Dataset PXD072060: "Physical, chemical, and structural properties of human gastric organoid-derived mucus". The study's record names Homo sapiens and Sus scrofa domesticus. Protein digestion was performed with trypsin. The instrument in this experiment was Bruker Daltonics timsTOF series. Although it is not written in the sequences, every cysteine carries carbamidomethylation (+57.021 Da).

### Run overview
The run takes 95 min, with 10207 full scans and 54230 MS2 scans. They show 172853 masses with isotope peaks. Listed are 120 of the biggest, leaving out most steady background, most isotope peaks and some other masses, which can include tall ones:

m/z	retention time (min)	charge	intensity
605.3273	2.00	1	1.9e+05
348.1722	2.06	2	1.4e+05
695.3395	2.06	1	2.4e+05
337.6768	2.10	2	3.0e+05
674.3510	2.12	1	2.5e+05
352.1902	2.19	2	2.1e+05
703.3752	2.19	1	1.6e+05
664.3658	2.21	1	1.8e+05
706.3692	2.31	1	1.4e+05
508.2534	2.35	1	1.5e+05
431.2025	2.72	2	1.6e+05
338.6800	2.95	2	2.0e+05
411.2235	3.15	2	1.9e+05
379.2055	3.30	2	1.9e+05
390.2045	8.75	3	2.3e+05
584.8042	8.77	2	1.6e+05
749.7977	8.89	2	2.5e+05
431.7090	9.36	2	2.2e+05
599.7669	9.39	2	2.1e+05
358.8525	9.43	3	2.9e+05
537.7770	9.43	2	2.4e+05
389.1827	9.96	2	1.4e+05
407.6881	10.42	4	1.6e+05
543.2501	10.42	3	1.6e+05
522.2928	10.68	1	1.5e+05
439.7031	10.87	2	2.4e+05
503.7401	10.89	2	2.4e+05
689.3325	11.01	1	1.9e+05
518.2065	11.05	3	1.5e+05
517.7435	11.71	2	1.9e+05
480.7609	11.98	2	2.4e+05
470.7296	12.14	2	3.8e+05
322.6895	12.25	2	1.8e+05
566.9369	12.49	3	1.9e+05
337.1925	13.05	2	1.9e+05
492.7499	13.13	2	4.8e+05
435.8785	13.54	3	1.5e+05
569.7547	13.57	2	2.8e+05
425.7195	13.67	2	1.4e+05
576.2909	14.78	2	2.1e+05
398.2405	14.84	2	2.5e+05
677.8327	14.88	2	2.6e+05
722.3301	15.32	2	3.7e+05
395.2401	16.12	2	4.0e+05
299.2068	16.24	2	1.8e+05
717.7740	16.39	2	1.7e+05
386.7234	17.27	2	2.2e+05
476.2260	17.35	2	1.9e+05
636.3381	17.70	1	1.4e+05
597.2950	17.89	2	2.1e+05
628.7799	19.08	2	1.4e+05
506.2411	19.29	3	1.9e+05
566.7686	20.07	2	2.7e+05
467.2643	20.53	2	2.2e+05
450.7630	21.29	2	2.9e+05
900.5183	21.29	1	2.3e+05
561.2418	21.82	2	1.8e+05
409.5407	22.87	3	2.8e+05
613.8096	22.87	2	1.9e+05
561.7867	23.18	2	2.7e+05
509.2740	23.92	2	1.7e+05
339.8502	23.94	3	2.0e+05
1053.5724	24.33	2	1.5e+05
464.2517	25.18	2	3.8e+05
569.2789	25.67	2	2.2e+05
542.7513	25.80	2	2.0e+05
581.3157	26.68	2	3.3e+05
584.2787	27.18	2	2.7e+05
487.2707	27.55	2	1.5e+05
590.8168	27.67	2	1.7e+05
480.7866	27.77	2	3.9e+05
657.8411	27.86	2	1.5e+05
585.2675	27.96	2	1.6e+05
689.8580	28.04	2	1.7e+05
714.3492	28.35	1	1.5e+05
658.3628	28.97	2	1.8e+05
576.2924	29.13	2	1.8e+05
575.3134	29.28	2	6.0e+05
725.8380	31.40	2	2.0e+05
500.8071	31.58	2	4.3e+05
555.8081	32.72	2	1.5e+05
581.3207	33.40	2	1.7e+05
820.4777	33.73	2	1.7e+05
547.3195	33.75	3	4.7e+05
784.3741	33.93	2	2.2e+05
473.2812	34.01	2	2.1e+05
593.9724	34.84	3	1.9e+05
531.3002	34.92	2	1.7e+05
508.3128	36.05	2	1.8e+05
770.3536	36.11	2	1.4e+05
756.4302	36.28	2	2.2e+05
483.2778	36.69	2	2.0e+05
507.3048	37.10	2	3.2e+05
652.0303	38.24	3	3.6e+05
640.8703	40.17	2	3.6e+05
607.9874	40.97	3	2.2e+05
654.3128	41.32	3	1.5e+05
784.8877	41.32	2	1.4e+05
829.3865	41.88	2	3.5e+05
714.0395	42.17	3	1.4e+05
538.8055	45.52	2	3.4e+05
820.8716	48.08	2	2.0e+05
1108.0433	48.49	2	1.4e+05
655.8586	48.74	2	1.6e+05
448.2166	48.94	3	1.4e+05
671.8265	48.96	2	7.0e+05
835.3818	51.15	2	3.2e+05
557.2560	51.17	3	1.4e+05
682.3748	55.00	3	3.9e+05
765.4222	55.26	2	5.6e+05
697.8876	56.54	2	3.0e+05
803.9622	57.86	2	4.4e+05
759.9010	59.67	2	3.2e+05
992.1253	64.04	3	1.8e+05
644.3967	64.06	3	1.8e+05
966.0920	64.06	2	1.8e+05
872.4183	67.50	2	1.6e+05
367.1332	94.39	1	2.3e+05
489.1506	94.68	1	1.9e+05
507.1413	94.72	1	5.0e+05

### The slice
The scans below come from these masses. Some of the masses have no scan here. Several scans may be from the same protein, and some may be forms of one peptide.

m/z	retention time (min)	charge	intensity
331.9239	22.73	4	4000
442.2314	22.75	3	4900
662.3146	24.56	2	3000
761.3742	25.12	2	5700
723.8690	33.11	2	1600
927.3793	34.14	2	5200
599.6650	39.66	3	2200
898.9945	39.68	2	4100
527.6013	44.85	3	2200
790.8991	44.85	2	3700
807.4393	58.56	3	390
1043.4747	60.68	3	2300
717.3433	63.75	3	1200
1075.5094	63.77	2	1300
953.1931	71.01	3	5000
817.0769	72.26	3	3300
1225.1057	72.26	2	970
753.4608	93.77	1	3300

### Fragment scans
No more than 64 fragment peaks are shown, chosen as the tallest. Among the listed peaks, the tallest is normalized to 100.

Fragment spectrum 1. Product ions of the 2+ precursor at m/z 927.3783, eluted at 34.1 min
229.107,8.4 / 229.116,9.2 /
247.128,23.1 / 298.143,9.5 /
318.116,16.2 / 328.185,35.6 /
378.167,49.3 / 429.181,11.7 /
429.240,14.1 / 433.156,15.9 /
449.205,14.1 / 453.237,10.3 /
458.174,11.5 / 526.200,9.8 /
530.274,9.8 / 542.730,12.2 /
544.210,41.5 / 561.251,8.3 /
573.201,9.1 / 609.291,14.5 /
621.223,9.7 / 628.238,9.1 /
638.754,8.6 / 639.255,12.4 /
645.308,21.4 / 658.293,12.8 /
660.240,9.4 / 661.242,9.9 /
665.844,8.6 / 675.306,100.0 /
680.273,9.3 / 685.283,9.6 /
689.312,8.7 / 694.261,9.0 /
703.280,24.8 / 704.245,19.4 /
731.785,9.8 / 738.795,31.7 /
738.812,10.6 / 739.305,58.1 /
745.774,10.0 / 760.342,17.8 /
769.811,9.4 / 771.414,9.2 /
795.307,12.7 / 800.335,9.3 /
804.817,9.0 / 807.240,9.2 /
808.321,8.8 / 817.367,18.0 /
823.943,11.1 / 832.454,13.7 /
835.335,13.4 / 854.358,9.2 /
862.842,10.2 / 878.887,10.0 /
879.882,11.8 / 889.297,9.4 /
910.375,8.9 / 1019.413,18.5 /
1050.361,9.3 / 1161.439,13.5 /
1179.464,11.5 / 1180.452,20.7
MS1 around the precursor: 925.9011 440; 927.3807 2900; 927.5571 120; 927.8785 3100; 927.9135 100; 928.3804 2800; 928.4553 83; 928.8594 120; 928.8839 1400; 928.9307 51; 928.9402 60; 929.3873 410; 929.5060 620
Assignments:
y2 247.128
y3 378.167
y4 449.205
y6 675.306
y7 835.335
b2 229.116
b3 328.185
b4 429.240
b6 645.308
b7 760.342
b8 817.367
b10 1019.413
b11 1179.464
b11-H2O 1161.439
internal PEAM 429.181
internal TSED 433.156
internal PEAMD 544.210
Best candidate: EVVTSEDGSDCPEAMDL
Probability: 99%

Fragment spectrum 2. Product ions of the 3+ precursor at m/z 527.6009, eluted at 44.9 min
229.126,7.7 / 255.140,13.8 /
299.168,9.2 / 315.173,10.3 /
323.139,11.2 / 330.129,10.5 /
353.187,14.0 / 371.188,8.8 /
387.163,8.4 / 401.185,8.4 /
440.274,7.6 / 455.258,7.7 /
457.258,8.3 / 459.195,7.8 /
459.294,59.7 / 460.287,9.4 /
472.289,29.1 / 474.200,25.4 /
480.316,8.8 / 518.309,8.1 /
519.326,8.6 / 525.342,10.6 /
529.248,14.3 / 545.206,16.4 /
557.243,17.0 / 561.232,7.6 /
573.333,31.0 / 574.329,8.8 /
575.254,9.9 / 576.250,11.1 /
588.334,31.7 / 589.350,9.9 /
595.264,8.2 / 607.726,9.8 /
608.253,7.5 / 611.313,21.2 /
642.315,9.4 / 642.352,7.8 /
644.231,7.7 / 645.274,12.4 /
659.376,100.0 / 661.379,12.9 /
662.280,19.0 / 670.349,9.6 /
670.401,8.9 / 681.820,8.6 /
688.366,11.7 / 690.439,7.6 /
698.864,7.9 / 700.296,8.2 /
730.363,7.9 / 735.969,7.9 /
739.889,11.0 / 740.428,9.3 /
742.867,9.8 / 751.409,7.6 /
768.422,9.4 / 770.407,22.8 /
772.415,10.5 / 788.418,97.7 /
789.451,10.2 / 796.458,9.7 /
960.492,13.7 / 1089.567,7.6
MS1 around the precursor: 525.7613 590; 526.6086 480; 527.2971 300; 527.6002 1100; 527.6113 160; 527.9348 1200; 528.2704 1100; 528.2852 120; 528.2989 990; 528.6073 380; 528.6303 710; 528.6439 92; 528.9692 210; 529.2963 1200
Assignments:
y4 459.294
y5 588.334
y6 659.376
y7 788.418
y10 1089.567
y6-NH3 642.352
y7-H2O 770.407
b5-H2O 474.200
b6-H2O 575.254
b7-H2O 662.280
internal EAE 330.129
Best candidate: SSMSVTSLEAELQAK
Probability: 90%

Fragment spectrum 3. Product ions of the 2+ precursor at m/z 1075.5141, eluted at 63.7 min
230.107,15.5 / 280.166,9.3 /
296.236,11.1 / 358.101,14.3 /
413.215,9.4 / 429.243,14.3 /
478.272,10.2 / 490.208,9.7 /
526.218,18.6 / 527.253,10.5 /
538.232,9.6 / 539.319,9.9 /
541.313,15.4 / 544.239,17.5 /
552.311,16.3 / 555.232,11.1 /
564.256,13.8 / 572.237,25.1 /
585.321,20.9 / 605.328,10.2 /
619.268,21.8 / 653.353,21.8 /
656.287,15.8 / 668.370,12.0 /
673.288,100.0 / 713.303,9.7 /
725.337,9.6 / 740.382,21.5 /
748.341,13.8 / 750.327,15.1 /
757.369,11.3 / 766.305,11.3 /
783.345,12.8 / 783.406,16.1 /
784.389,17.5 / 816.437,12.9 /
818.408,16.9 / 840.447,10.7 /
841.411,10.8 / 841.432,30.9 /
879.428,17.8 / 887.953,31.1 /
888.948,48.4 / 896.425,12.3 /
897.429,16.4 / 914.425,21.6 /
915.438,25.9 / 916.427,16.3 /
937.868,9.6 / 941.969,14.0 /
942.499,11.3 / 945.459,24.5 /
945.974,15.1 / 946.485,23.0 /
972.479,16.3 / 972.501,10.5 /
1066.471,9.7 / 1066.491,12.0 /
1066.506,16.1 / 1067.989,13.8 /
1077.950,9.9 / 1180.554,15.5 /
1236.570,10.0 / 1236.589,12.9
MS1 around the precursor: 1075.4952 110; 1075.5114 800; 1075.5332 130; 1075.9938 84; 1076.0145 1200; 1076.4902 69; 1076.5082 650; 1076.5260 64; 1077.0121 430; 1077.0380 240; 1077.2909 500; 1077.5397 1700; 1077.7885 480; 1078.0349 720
Assignments:
y4 552.311
y5 653.353
y6 740.382
y7 841.432
y8 972.479
y10 1236.589
y15(2+) 887.953
y16(2+) 945.459
b5 572.237
b6 673.288
b8 914.425
y15-NH3(2+) 879.428
b3-H2O 358.101
b7-H2O 783.345
b8-H2O 896.425
p-H2O(2+) 1066.506
internal PVTQL 539.319
Best candidate: EMDPVTQLYTMTSTLEYK
Probability: 99%

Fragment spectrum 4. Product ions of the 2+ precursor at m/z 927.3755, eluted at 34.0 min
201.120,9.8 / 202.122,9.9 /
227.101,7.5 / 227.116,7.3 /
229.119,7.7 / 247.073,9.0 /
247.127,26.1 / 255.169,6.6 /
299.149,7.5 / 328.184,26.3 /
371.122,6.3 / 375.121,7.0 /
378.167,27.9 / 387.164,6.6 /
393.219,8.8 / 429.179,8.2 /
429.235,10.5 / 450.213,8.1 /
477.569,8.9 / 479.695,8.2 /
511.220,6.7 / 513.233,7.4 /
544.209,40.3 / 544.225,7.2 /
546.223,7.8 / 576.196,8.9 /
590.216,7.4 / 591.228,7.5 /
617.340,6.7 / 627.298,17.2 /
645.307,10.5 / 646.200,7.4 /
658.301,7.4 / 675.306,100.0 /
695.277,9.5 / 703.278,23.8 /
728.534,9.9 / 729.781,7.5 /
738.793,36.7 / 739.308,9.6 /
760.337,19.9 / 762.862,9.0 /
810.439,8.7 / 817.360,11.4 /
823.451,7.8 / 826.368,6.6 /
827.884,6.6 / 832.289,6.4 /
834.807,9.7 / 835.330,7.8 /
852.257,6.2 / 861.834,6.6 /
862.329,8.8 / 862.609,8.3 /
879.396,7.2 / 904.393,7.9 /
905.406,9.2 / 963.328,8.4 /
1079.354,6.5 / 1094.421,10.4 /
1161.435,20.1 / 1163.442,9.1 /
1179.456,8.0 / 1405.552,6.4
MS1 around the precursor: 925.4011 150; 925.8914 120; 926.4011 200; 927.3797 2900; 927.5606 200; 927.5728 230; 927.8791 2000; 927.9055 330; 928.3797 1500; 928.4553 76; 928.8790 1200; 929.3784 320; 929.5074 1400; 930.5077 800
The same precursor as scan 1 and at about the same time. The peaks in common include scan 1's b6, b7, b8, b11, y2, y3, y6 and y7.
Assignments:
y2 247.127
y3 378.167
y6 675.306
y7 835.330
y10 1094.421
b2 229.119
b3 328.184
b4 429.235
b6 645.307
b7 760.337
b8 817.360
b9 904.393
b11 1179.456
b13 1405.552
b6-H2O 627.298
b11-H2O 1161.435
a2 201.120
internal PE 227.101
internal MD 247.073
internal PEAM 429.179
internal PEAMD 544.209
Best candidate: EVVTSEDGSDCPEAMDL
Probability: 99%

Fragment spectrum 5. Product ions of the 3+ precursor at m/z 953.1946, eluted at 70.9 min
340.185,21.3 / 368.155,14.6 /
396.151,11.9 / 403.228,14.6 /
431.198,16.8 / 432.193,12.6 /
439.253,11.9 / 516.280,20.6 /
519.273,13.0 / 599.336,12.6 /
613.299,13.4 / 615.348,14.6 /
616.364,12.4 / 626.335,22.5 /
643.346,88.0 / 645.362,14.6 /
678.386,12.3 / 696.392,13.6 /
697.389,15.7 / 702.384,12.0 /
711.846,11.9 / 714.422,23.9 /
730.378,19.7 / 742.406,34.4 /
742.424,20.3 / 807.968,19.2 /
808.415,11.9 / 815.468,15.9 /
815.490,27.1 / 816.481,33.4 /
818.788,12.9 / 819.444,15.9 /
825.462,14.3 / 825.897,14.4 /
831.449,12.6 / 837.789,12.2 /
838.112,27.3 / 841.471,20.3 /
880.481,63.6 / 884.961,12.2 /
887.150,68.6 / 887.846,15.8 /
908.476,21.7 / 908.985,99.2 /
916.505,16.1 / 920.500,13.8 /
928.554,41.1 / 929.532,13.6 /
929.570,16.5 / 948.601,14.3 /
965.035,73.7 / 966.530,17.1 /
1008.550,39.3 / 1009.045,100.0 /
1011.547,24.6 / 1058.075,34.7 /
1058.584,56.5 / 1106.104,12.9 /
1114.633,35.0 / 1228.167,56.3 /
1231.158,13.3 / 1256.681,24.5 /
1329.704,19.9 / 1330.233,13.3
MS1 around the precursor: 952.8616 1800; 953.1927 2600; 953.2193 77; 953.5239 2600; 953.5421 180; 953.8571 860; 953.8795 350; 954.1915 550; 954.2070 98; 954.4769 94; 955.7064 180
Assignments: none
Best candidate: no peptide assigned

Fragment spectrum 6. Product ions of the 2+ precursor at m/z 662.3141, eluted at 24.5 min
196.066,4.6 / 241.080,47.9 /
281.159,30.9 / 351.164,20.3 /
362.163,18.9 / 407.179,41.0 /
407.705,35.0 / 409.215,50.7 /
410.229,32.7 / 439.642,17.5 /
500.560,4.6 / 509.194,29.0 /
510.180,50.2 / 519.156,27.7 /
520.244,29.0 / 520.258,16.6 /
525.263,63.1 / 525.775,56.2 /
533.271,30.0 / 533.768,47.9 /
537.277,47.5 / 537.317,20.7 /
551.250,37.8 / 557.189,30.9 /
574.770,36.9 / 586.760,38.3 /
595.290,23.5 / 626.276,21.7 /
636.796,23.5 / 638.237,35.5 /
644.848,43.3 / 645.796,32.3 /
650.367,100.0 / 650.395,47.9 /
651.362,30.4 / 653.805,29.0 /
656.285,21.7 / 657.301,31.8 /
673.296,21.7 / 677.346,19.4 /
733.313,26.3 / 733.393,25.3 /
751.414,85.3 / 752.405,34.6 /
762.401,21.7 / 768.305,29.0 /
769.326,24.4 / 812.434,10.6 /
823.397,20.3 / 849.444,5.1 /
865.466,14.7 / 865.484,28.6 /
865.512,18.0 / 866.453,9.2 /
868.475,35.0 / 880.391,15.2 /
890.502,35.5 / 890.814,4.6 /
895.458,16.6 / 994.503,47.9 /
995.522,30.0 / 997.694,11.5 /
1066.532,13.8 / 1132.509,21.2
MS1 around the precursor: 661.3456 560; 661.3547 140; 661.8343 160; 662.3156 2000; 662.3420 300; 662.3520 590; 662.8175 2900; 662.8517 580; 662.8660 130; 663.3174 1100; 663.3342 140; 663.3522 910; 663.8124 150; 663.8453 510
Assignments:
y3 409.215
y4 537.277
y5 650.367
y6 751.414
y7 865.466
y8 994.503
y9(2+) 533.271
y4-NH3 520.258
y6-H2O 733.393
b2-H2O 241.080
b7-H2O 769.326
p-NH3(2+) 653.805
Best candidate: EEAENTLQSFR
Probability: 99%

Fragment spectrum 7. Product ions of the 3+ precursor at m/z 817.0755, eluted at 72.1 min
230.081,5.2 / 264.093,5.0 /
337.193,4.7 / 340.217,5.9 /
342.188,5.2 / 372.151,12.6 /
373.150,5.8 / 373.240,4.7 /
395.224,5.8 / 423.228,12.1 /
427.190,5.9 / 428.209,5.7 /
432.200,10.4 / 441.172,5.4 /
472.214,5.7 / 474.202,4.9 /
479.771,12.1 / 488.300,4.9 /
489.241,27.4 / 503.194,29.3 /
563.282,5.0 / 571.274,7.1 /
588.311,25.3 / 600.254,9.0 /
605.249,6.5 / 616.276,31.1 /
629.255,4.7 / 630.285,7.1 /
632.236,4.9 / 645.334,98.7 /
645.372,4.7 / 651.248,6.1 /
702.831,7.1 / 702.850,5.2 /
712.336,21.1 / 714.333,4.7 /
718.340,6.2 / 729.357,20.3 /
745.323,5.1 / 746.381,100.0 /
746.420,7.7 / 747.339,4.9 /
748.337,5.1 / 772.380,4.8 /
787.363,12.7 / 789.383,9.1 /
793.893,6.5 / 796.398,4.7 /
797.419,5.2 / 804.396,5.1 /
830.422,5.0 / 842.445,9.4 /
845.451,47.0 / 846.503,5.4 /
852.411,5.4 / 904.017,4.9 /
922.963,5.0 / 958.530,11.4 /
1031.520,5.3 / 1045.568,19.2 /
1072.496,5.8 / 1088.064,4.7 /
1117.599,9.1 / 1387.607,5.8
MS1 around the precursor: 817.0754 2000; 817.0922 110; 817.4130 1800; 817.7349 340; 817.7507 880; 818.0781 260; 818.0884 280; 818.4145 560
Assignments:
y4 489.241
y5 588.311
y6 645.334
y7 746.381
y8 845.451
y8(2+) 423.228
y9 958.530
y9(2+) 479.771
y10 1045.568
y15(2+) 804.396
b4 372.151
b5 503.194
b6 616.276
b7 729.357
b8 842.445
b10 1072.496
y3-H2O 342.188
y4-NH3 472.214
y16-NH3(2+) 852.411
b7-NH3 712.336
b13-NH3 1387.607
Best candidate: NAADMILLDDNFASIVTGVEQGR
Probability: 99%

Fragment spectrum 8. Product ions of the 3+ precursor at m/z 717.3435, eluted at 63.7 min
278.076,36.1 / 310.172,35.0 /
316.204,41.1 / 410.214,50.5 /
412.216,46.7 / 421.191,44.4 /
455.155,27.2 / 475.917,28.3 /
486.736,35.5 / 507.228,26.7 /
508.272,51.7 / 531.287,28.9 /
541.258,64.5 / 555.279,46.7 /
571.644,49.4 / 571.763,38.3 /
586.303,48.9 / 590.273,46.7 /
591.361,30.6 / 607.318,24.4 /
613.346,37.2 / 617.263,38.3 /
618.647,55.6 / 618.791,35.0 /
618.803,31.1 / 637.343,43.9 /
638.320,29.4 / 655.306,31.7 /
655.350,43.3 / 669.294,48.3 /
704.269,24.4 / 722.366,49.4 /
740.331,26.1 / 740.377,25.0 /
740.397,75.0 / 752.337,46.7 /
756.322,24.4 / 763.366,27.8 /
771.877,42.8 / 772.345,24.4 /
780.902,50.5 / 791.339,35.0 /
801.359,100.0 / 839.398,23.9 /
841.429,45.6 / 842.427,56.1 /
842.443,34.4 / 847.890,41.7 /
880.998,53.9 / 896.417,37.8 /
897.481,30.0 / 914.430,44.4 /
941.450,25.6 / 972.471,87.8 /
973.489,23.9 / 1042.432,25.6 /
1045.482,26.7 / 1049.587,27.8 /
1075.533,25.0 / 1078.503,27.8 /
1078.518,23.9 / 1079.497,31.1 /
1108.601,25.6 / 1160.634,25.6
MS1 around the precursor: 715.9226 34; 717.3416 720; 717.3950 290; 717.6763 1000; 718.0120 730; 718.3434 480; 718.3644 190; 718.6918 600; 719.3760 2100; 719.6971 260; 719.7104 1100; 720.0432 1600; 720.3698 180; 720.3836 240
The same neutral mass as scan 3, in a different charge state and at about the same time. Shared peaks include scan 3's b8, y6, y7 and y8.
Assignments:
y2 310.172
y6 740.377
y7 841.429
y8 972.471
y8(2+) 486.736
y10(2+) 618.791
b7 801.359
b8 914.430
y6-H2O 722.366
y7-H2O(2+) 412.216
b4-H2O 455.155
b8-H2O 896.417
Best candidate: EMDPVTQLYTMTSTLEYK
Probability: 90%

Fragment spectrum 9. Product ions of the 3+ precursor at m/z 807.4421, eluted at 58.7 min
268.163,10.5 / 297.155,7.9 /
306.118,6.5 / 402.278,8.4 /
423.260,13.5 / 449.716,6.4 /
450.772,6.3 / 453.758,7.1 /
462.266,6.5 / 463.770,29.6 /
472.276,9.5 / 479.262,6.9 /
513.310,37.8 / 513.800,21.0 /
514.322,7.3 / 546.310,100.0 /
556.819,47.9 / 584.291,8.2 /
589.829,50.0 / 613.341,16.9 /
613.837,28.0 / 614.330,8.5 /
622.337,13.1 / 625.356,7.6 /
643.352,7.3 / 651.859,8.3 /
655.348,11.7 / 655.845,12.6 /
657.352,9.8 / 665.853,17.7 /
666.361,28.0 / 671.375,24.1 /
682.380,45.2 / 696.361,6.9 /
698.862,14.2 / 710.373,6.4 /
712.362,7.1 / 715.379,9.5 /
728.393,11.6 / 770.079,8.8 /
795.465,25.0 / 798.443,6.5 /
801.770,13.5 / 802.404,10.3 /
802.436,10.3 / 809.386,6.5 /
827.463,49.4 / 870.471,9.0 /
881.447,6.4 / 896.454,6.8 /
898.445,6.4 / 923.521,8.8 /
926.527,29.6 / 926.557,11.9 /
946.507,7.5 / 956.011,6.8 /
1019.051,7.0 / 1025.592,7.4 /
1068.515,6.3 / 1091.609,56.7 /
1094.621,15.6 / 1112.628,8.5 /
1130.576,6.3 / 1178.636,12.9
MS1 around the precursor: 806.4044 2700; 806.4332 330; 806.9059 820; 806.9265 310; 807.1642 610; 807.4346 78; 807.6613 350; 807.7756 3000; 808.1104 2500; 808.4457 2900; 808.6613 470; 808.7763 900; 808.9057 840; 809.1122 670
Assignments: none
Best candidate: no reliable match

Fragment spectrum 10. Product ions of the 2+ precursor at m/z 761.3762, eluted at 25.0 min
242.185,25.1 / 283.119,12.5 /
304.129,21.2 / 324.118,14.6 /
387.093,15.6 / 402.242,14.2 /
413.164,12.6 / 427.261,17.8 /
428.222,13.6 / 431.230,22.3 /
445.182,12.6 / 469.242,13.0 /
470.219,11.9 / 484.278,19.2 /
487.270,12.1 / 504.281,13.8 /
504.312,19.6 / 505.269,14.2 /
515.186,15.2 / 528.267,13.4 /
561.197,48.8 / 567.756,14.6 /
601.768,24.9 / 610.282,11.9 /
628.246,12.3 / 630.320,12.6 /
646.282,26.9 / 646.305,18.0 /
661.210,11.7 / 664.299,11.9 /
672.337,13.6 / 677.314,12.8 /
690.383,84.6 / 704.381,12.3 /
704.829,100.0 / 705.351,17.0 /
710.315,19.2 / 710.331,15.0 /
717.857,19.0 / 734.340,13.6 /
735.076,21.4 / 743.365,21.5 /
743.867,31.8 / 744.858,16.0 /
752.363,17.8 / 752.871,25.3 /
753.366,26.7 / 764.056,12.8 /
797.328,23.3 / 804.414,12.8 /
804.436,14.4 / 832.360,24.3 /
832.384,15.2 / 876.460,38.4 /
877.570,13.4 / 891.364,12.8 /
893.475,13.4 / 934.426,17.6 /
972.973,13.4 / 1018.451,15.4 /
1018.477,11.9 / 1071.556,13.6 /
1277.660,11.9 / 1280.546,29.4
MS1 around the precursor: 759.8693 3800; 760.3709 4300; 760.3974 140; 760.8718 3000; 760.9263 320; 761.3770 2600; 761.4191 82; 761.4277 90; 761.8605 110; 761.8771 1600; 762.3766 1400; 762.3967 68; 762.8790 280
Assignments: none
Best candidate: unknown

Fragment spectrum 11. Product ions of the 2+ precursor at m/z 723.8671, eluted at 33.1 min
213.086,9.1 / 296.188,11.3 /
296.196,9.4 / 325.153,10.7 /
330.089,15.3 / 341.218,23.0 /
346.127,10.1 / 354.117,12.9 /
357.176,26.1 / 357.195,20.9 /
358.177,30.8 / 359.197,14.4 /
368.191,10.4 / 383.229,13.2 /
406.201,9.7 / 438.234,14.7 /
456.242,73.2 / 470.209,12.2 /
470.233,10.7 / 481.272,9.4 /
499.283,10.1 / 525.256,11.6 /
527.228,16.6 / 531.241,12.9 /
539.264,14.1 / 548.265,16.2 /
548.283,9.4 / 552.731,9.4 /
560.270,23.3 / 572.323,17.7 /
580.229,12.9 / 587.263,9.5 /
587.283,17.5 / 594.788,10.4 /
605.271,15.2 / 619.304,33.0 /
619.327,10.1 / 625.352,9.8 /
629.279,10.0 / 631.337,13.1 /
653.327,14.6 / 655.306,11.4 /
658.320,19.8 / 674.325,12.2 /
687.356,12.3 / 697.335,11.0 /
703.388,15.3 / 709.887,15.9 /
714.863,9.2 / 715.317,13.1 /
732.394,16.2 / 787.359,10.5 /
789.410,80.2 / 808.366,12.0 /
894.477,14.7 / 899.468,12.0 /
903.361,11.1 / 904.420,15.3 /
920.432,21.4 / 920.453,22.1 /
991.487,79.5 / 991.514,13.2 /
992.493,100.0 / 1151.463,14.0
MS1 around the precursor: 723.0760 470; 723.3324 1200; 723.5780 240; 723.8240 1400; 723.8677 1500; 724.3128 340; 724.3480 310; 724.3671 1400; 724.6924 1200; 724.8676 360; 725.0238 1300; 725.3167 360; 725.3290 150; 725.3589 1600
Assignments:
y6 548.265
y7 619.304
y8 732.394
y9 789.410
y10 920.453
y11 991.487
b4 357.176
b5 456.242
b7 658.320
b10 899.468
y6-NH3 531.241
b5-H2O 438.234
b8-H2O 697.335
p-H2O(2+) 714.863
internal IGVA 341.218
Best candidate: ADIGVAMGIAGSDAAK
Probability: 90%

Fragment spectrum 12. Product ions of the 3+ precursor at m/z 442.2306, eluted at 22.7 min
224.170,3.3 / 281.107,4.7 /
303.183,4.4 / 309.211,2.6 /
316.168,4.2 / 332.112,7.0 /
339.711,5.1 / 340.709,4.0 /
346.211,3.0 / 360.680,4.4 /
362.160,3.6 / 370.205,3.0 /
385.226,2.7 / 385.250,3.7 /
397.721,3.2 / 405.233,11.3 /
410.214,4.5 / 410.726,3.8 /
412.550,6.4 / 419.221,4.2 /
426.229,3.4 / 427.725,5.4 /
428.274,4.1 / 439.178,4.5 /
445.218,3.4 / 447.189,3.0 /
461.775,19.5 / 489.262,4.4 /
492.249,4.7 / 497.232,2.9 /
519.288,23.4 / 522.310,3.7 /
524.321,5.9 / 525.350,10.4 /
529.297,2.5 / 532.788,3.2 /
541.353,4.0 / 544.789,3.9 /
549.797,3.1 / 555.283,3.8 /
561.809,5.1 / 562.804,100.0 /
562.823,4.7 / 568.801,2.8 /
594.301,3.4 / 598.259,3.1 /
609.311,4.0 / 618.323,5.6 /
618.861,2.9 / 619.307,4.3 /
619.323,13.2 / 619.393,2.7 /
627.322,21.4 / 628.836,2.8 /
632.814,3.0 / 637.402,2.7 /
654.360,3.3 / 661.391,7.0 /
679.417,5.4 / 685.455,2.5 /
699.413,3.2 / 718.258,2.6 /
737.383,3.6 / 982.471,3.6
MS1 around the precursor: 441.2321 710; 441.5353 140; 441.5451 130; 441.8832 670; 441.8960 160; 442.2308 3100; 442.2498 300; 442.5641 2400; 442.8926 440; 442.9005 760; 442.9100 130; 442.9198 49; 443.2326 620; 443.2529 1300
Assignments:
y3 428.274
y4 541.353
y5(2+) 339.711
y6(2+) 405.233
y7(2+) 461.775
y8(2+) 519.288
y9(2+) 562.804
y10(2+) 627.322
y5-NH3 661.391
y10-H2O(2+) 618.323
internal ESD 332.112
internal SDIM 447.189
Best candidate: AESDIMHLRPR
Probability: 99%

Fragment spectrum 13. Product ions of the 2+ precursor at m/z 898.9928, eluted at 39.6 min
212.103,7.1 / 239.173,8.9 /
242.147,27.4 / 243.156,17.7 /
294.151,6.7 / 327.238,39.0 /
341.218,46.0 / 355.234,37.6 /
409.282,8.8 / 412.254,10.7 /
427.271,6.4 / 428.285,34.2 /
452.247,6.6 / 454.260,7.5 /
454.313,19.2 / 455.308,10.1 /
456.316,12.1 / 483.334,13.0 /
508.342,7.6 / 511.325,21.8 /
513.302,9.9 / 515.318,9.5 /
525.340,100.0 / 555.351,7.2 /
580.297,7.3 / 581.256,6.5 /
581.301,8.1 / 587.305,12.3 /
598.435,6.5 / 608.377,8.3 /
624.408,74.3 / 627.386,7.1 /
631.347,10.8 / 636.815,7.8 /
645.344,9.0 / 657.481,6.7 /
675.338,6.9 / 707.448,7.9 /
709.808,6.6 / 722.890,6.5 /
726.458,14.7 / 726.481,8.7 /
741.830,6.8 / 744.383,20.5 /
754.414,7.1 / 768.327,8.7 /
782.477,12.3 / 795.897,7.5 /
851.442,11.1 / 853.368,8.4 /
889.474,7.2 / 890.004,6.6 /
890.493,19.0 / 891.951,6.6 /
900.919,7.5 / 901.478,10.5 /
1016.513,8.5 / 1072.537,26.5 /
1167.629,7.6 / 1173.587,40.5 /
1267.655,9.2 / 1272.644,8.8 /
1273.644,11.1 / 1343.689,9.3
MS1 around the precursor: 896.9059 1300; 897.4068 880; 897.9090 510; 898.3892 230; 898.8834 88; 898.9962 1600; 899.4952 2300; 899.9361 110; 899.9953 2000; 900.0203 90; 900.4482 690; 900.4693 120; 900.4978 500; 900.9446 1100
Assignments:
y4 428.285
y5 515.318
y7 744.383
y11 1072.537
y12 1173.587
y13 1272.644
y13(2+) 636.815
y14 1343.689
b3 242.147
b4 355.234
b6 525.340
b7 624.408
b9 782.477
b13 1167.629
b8-H2O 707.448
a4 327.238
p-NH3(2+) 890.493
internal GAIV 341.218
y13 iso1 1273.644
Best candidate: LGAIVAVTGDGVNDSPALK
Probability: 99%

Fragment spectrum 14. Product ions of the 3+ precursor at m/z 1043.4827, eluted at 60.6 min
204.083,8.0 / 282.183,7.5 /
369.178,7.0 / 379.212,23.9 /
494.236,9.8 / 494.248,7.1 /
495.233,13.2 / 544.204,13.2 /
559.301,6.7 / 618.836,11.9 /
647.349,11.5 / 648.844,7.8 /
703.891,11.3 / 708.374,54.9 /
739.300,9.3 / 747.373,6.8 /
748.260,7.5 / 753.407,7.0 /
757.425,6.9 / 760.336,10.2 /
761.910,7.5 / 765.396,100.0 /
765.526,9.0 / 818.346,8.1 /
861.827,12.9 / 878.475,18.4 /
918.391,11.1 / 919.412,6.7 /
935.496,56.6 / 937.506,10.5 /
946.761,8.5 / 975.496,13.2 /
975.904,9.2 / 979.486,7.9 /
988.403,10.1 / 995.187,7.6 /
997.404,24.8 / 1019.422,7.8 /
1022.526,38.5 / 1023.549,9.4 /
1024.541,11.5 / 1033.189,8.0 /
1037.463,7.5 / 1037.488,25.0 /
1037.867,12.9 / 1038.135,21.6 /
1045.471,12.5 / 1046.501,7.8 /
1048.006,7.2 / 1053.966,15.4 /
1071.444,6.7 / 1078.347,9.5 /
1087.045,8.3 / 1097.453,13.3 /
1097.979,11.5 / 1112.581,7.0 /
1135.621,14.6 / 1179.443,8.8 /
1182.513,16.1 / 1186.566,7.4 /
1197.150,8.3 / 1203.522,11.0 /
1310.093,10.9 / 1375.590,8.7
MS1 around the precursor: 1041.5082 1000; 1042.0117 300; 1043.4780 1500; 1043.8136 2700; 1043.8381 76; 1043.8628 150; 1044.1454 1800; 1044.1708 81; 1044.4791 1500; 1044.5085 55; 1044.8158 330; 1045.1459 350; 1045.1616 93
Compared with scan 1, the neutral mass is about 1274.68 Da heavier. Shared peaks include that scan's b7, b10 and b11.
Assignments:
y3 379.212
y4 494.236
y6 708.374
y7 765.396
y8 878.475
y9 935.496
y10 1022.526
y11 1135.621
y12(2+) 618.836
y13(2+) 647.349
y14(2+) 703.891
y19(2+) 975.496
b7 760.336
b10 1019.422
b11 1179.443
y7-H2O 747.373
y11-H2O(2+) 559.301
y20-H2O(2+) 1046.501
p-H2O(3+) 1037.463
Best candidate: EVVTSEDGSDCPEAMDLGTLSGIGTLDGFR
Probability: 90%

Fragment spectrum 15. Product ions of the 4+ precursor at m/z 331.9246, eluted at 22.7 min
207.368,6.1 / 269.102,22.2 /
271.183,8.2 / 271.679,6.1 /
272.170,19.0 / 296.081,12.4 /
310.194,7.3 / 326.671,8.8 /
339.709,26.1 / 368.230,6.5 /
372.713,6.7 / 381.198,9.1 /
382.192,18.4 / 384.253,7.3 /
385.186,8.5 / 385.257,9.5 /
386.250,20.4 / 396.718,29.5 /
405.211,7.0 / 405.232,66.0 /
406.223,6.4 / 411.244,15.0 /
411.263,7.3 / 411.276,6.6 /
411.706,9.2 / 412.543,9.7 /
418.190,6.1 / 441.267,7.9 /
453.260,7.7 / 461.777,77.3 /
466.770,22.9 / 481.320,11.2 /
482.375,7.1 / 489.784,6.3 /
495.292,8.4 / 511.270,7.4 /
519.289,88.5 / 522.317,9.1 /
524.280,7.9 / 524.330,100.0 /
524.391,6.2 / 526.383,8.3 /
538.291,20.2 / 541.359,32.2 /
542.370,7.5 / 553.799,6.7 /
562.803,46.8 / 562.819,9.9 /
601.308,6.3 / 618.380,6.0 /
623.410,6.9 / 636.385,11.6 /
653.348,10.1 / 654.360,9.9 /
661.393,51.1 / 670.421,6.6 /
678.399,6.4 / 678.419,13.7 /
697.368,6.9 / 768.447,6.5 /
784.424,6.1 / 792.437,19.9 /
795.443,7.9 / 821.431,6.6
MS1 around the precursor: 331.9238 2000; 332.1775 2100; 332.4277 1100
The same neutral mass as scan 12, at another charge and at about the same time. Shared peaks include that scan's y4, y5(2+), y6(2+), y7(2+), y8(2+) and y9(2+).
Assignments:
y2 272.170
y4 541.359
y4(2+) 271.183
y5 678.419
y5(2+) 339.709
y6(2+) 405.232
y7(2+) 461.777
y8(2+) 519.289
y9(2+) 562.803
y3-NH3 411.244
y4-NH3 524.330
y5-NH3 661.393
y6-NH3 792.437
y6-NH3(2+) 396.718
y7-NH3(2+) 453.260
y9-H2O(2+) 553.799
internal IMH 382.192
internal MHLR 538.291
Best candidate: AESDIMHLRPR
Probability: 99%

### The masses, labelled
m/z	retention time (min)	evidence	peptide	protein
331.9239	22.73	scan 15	AESDIMHLRPR	ATP4A
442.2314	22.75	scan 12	AESDIMHLRPR	ATP4A
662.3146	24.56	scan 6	EEAENTLQSFR	VIM
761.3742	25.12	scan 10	unknown	-
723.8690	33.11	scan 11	ADIGVAMGIAGSDAAK	ATP4A
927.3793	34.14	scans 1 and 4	EVVTSEDGSDCPEAMDL	FGA
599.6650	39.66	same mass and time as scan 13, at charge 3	LGAIVAVTGDGVNDSPALK	ATP4A
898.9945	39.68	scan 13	LGAIVAVTGDGVNDSPALK	ATP4A
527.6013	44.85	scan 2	SSMSVTSLEAELQAK	SFXN1
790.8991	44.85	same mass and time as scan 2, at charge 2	SSMSVTSLEAELQAK	SFXN1
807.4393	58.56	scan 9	unknown	-
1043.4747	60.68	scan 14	EVVTSEDGSDCPEAMDLGTLSGIGTLDGFR	FGA
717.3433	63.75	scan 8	EMDPVTQLYTMTSTLEYK	ALCAM
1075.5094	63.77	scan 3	EMDPVTQLYTMTSTLEYK	ALCAM
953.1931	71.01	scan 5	unknown	-
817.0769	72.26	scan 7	NAADMILLDDNFASIVTGVEQGR	ATP4A
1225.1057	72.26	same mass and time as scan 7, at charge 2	NAADMILLDDNFASIVTGVEQGR	ATP4A
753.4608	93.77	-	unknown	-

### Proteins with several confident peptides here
- Scans 1, 4 and 14: 2 peptides of Fibrinogen alpha chain (FGA, P02671). These scans cover residues 481-510 of its 866 residues.
- Scans 7, 11, 12, 13 and 15: 4 peptides of Potassium-transporting ATPase alpha chain 1 (ATP4A, P20648). These scans cover residues 719-737, 739-777 and 838-848 of its 1035 residues.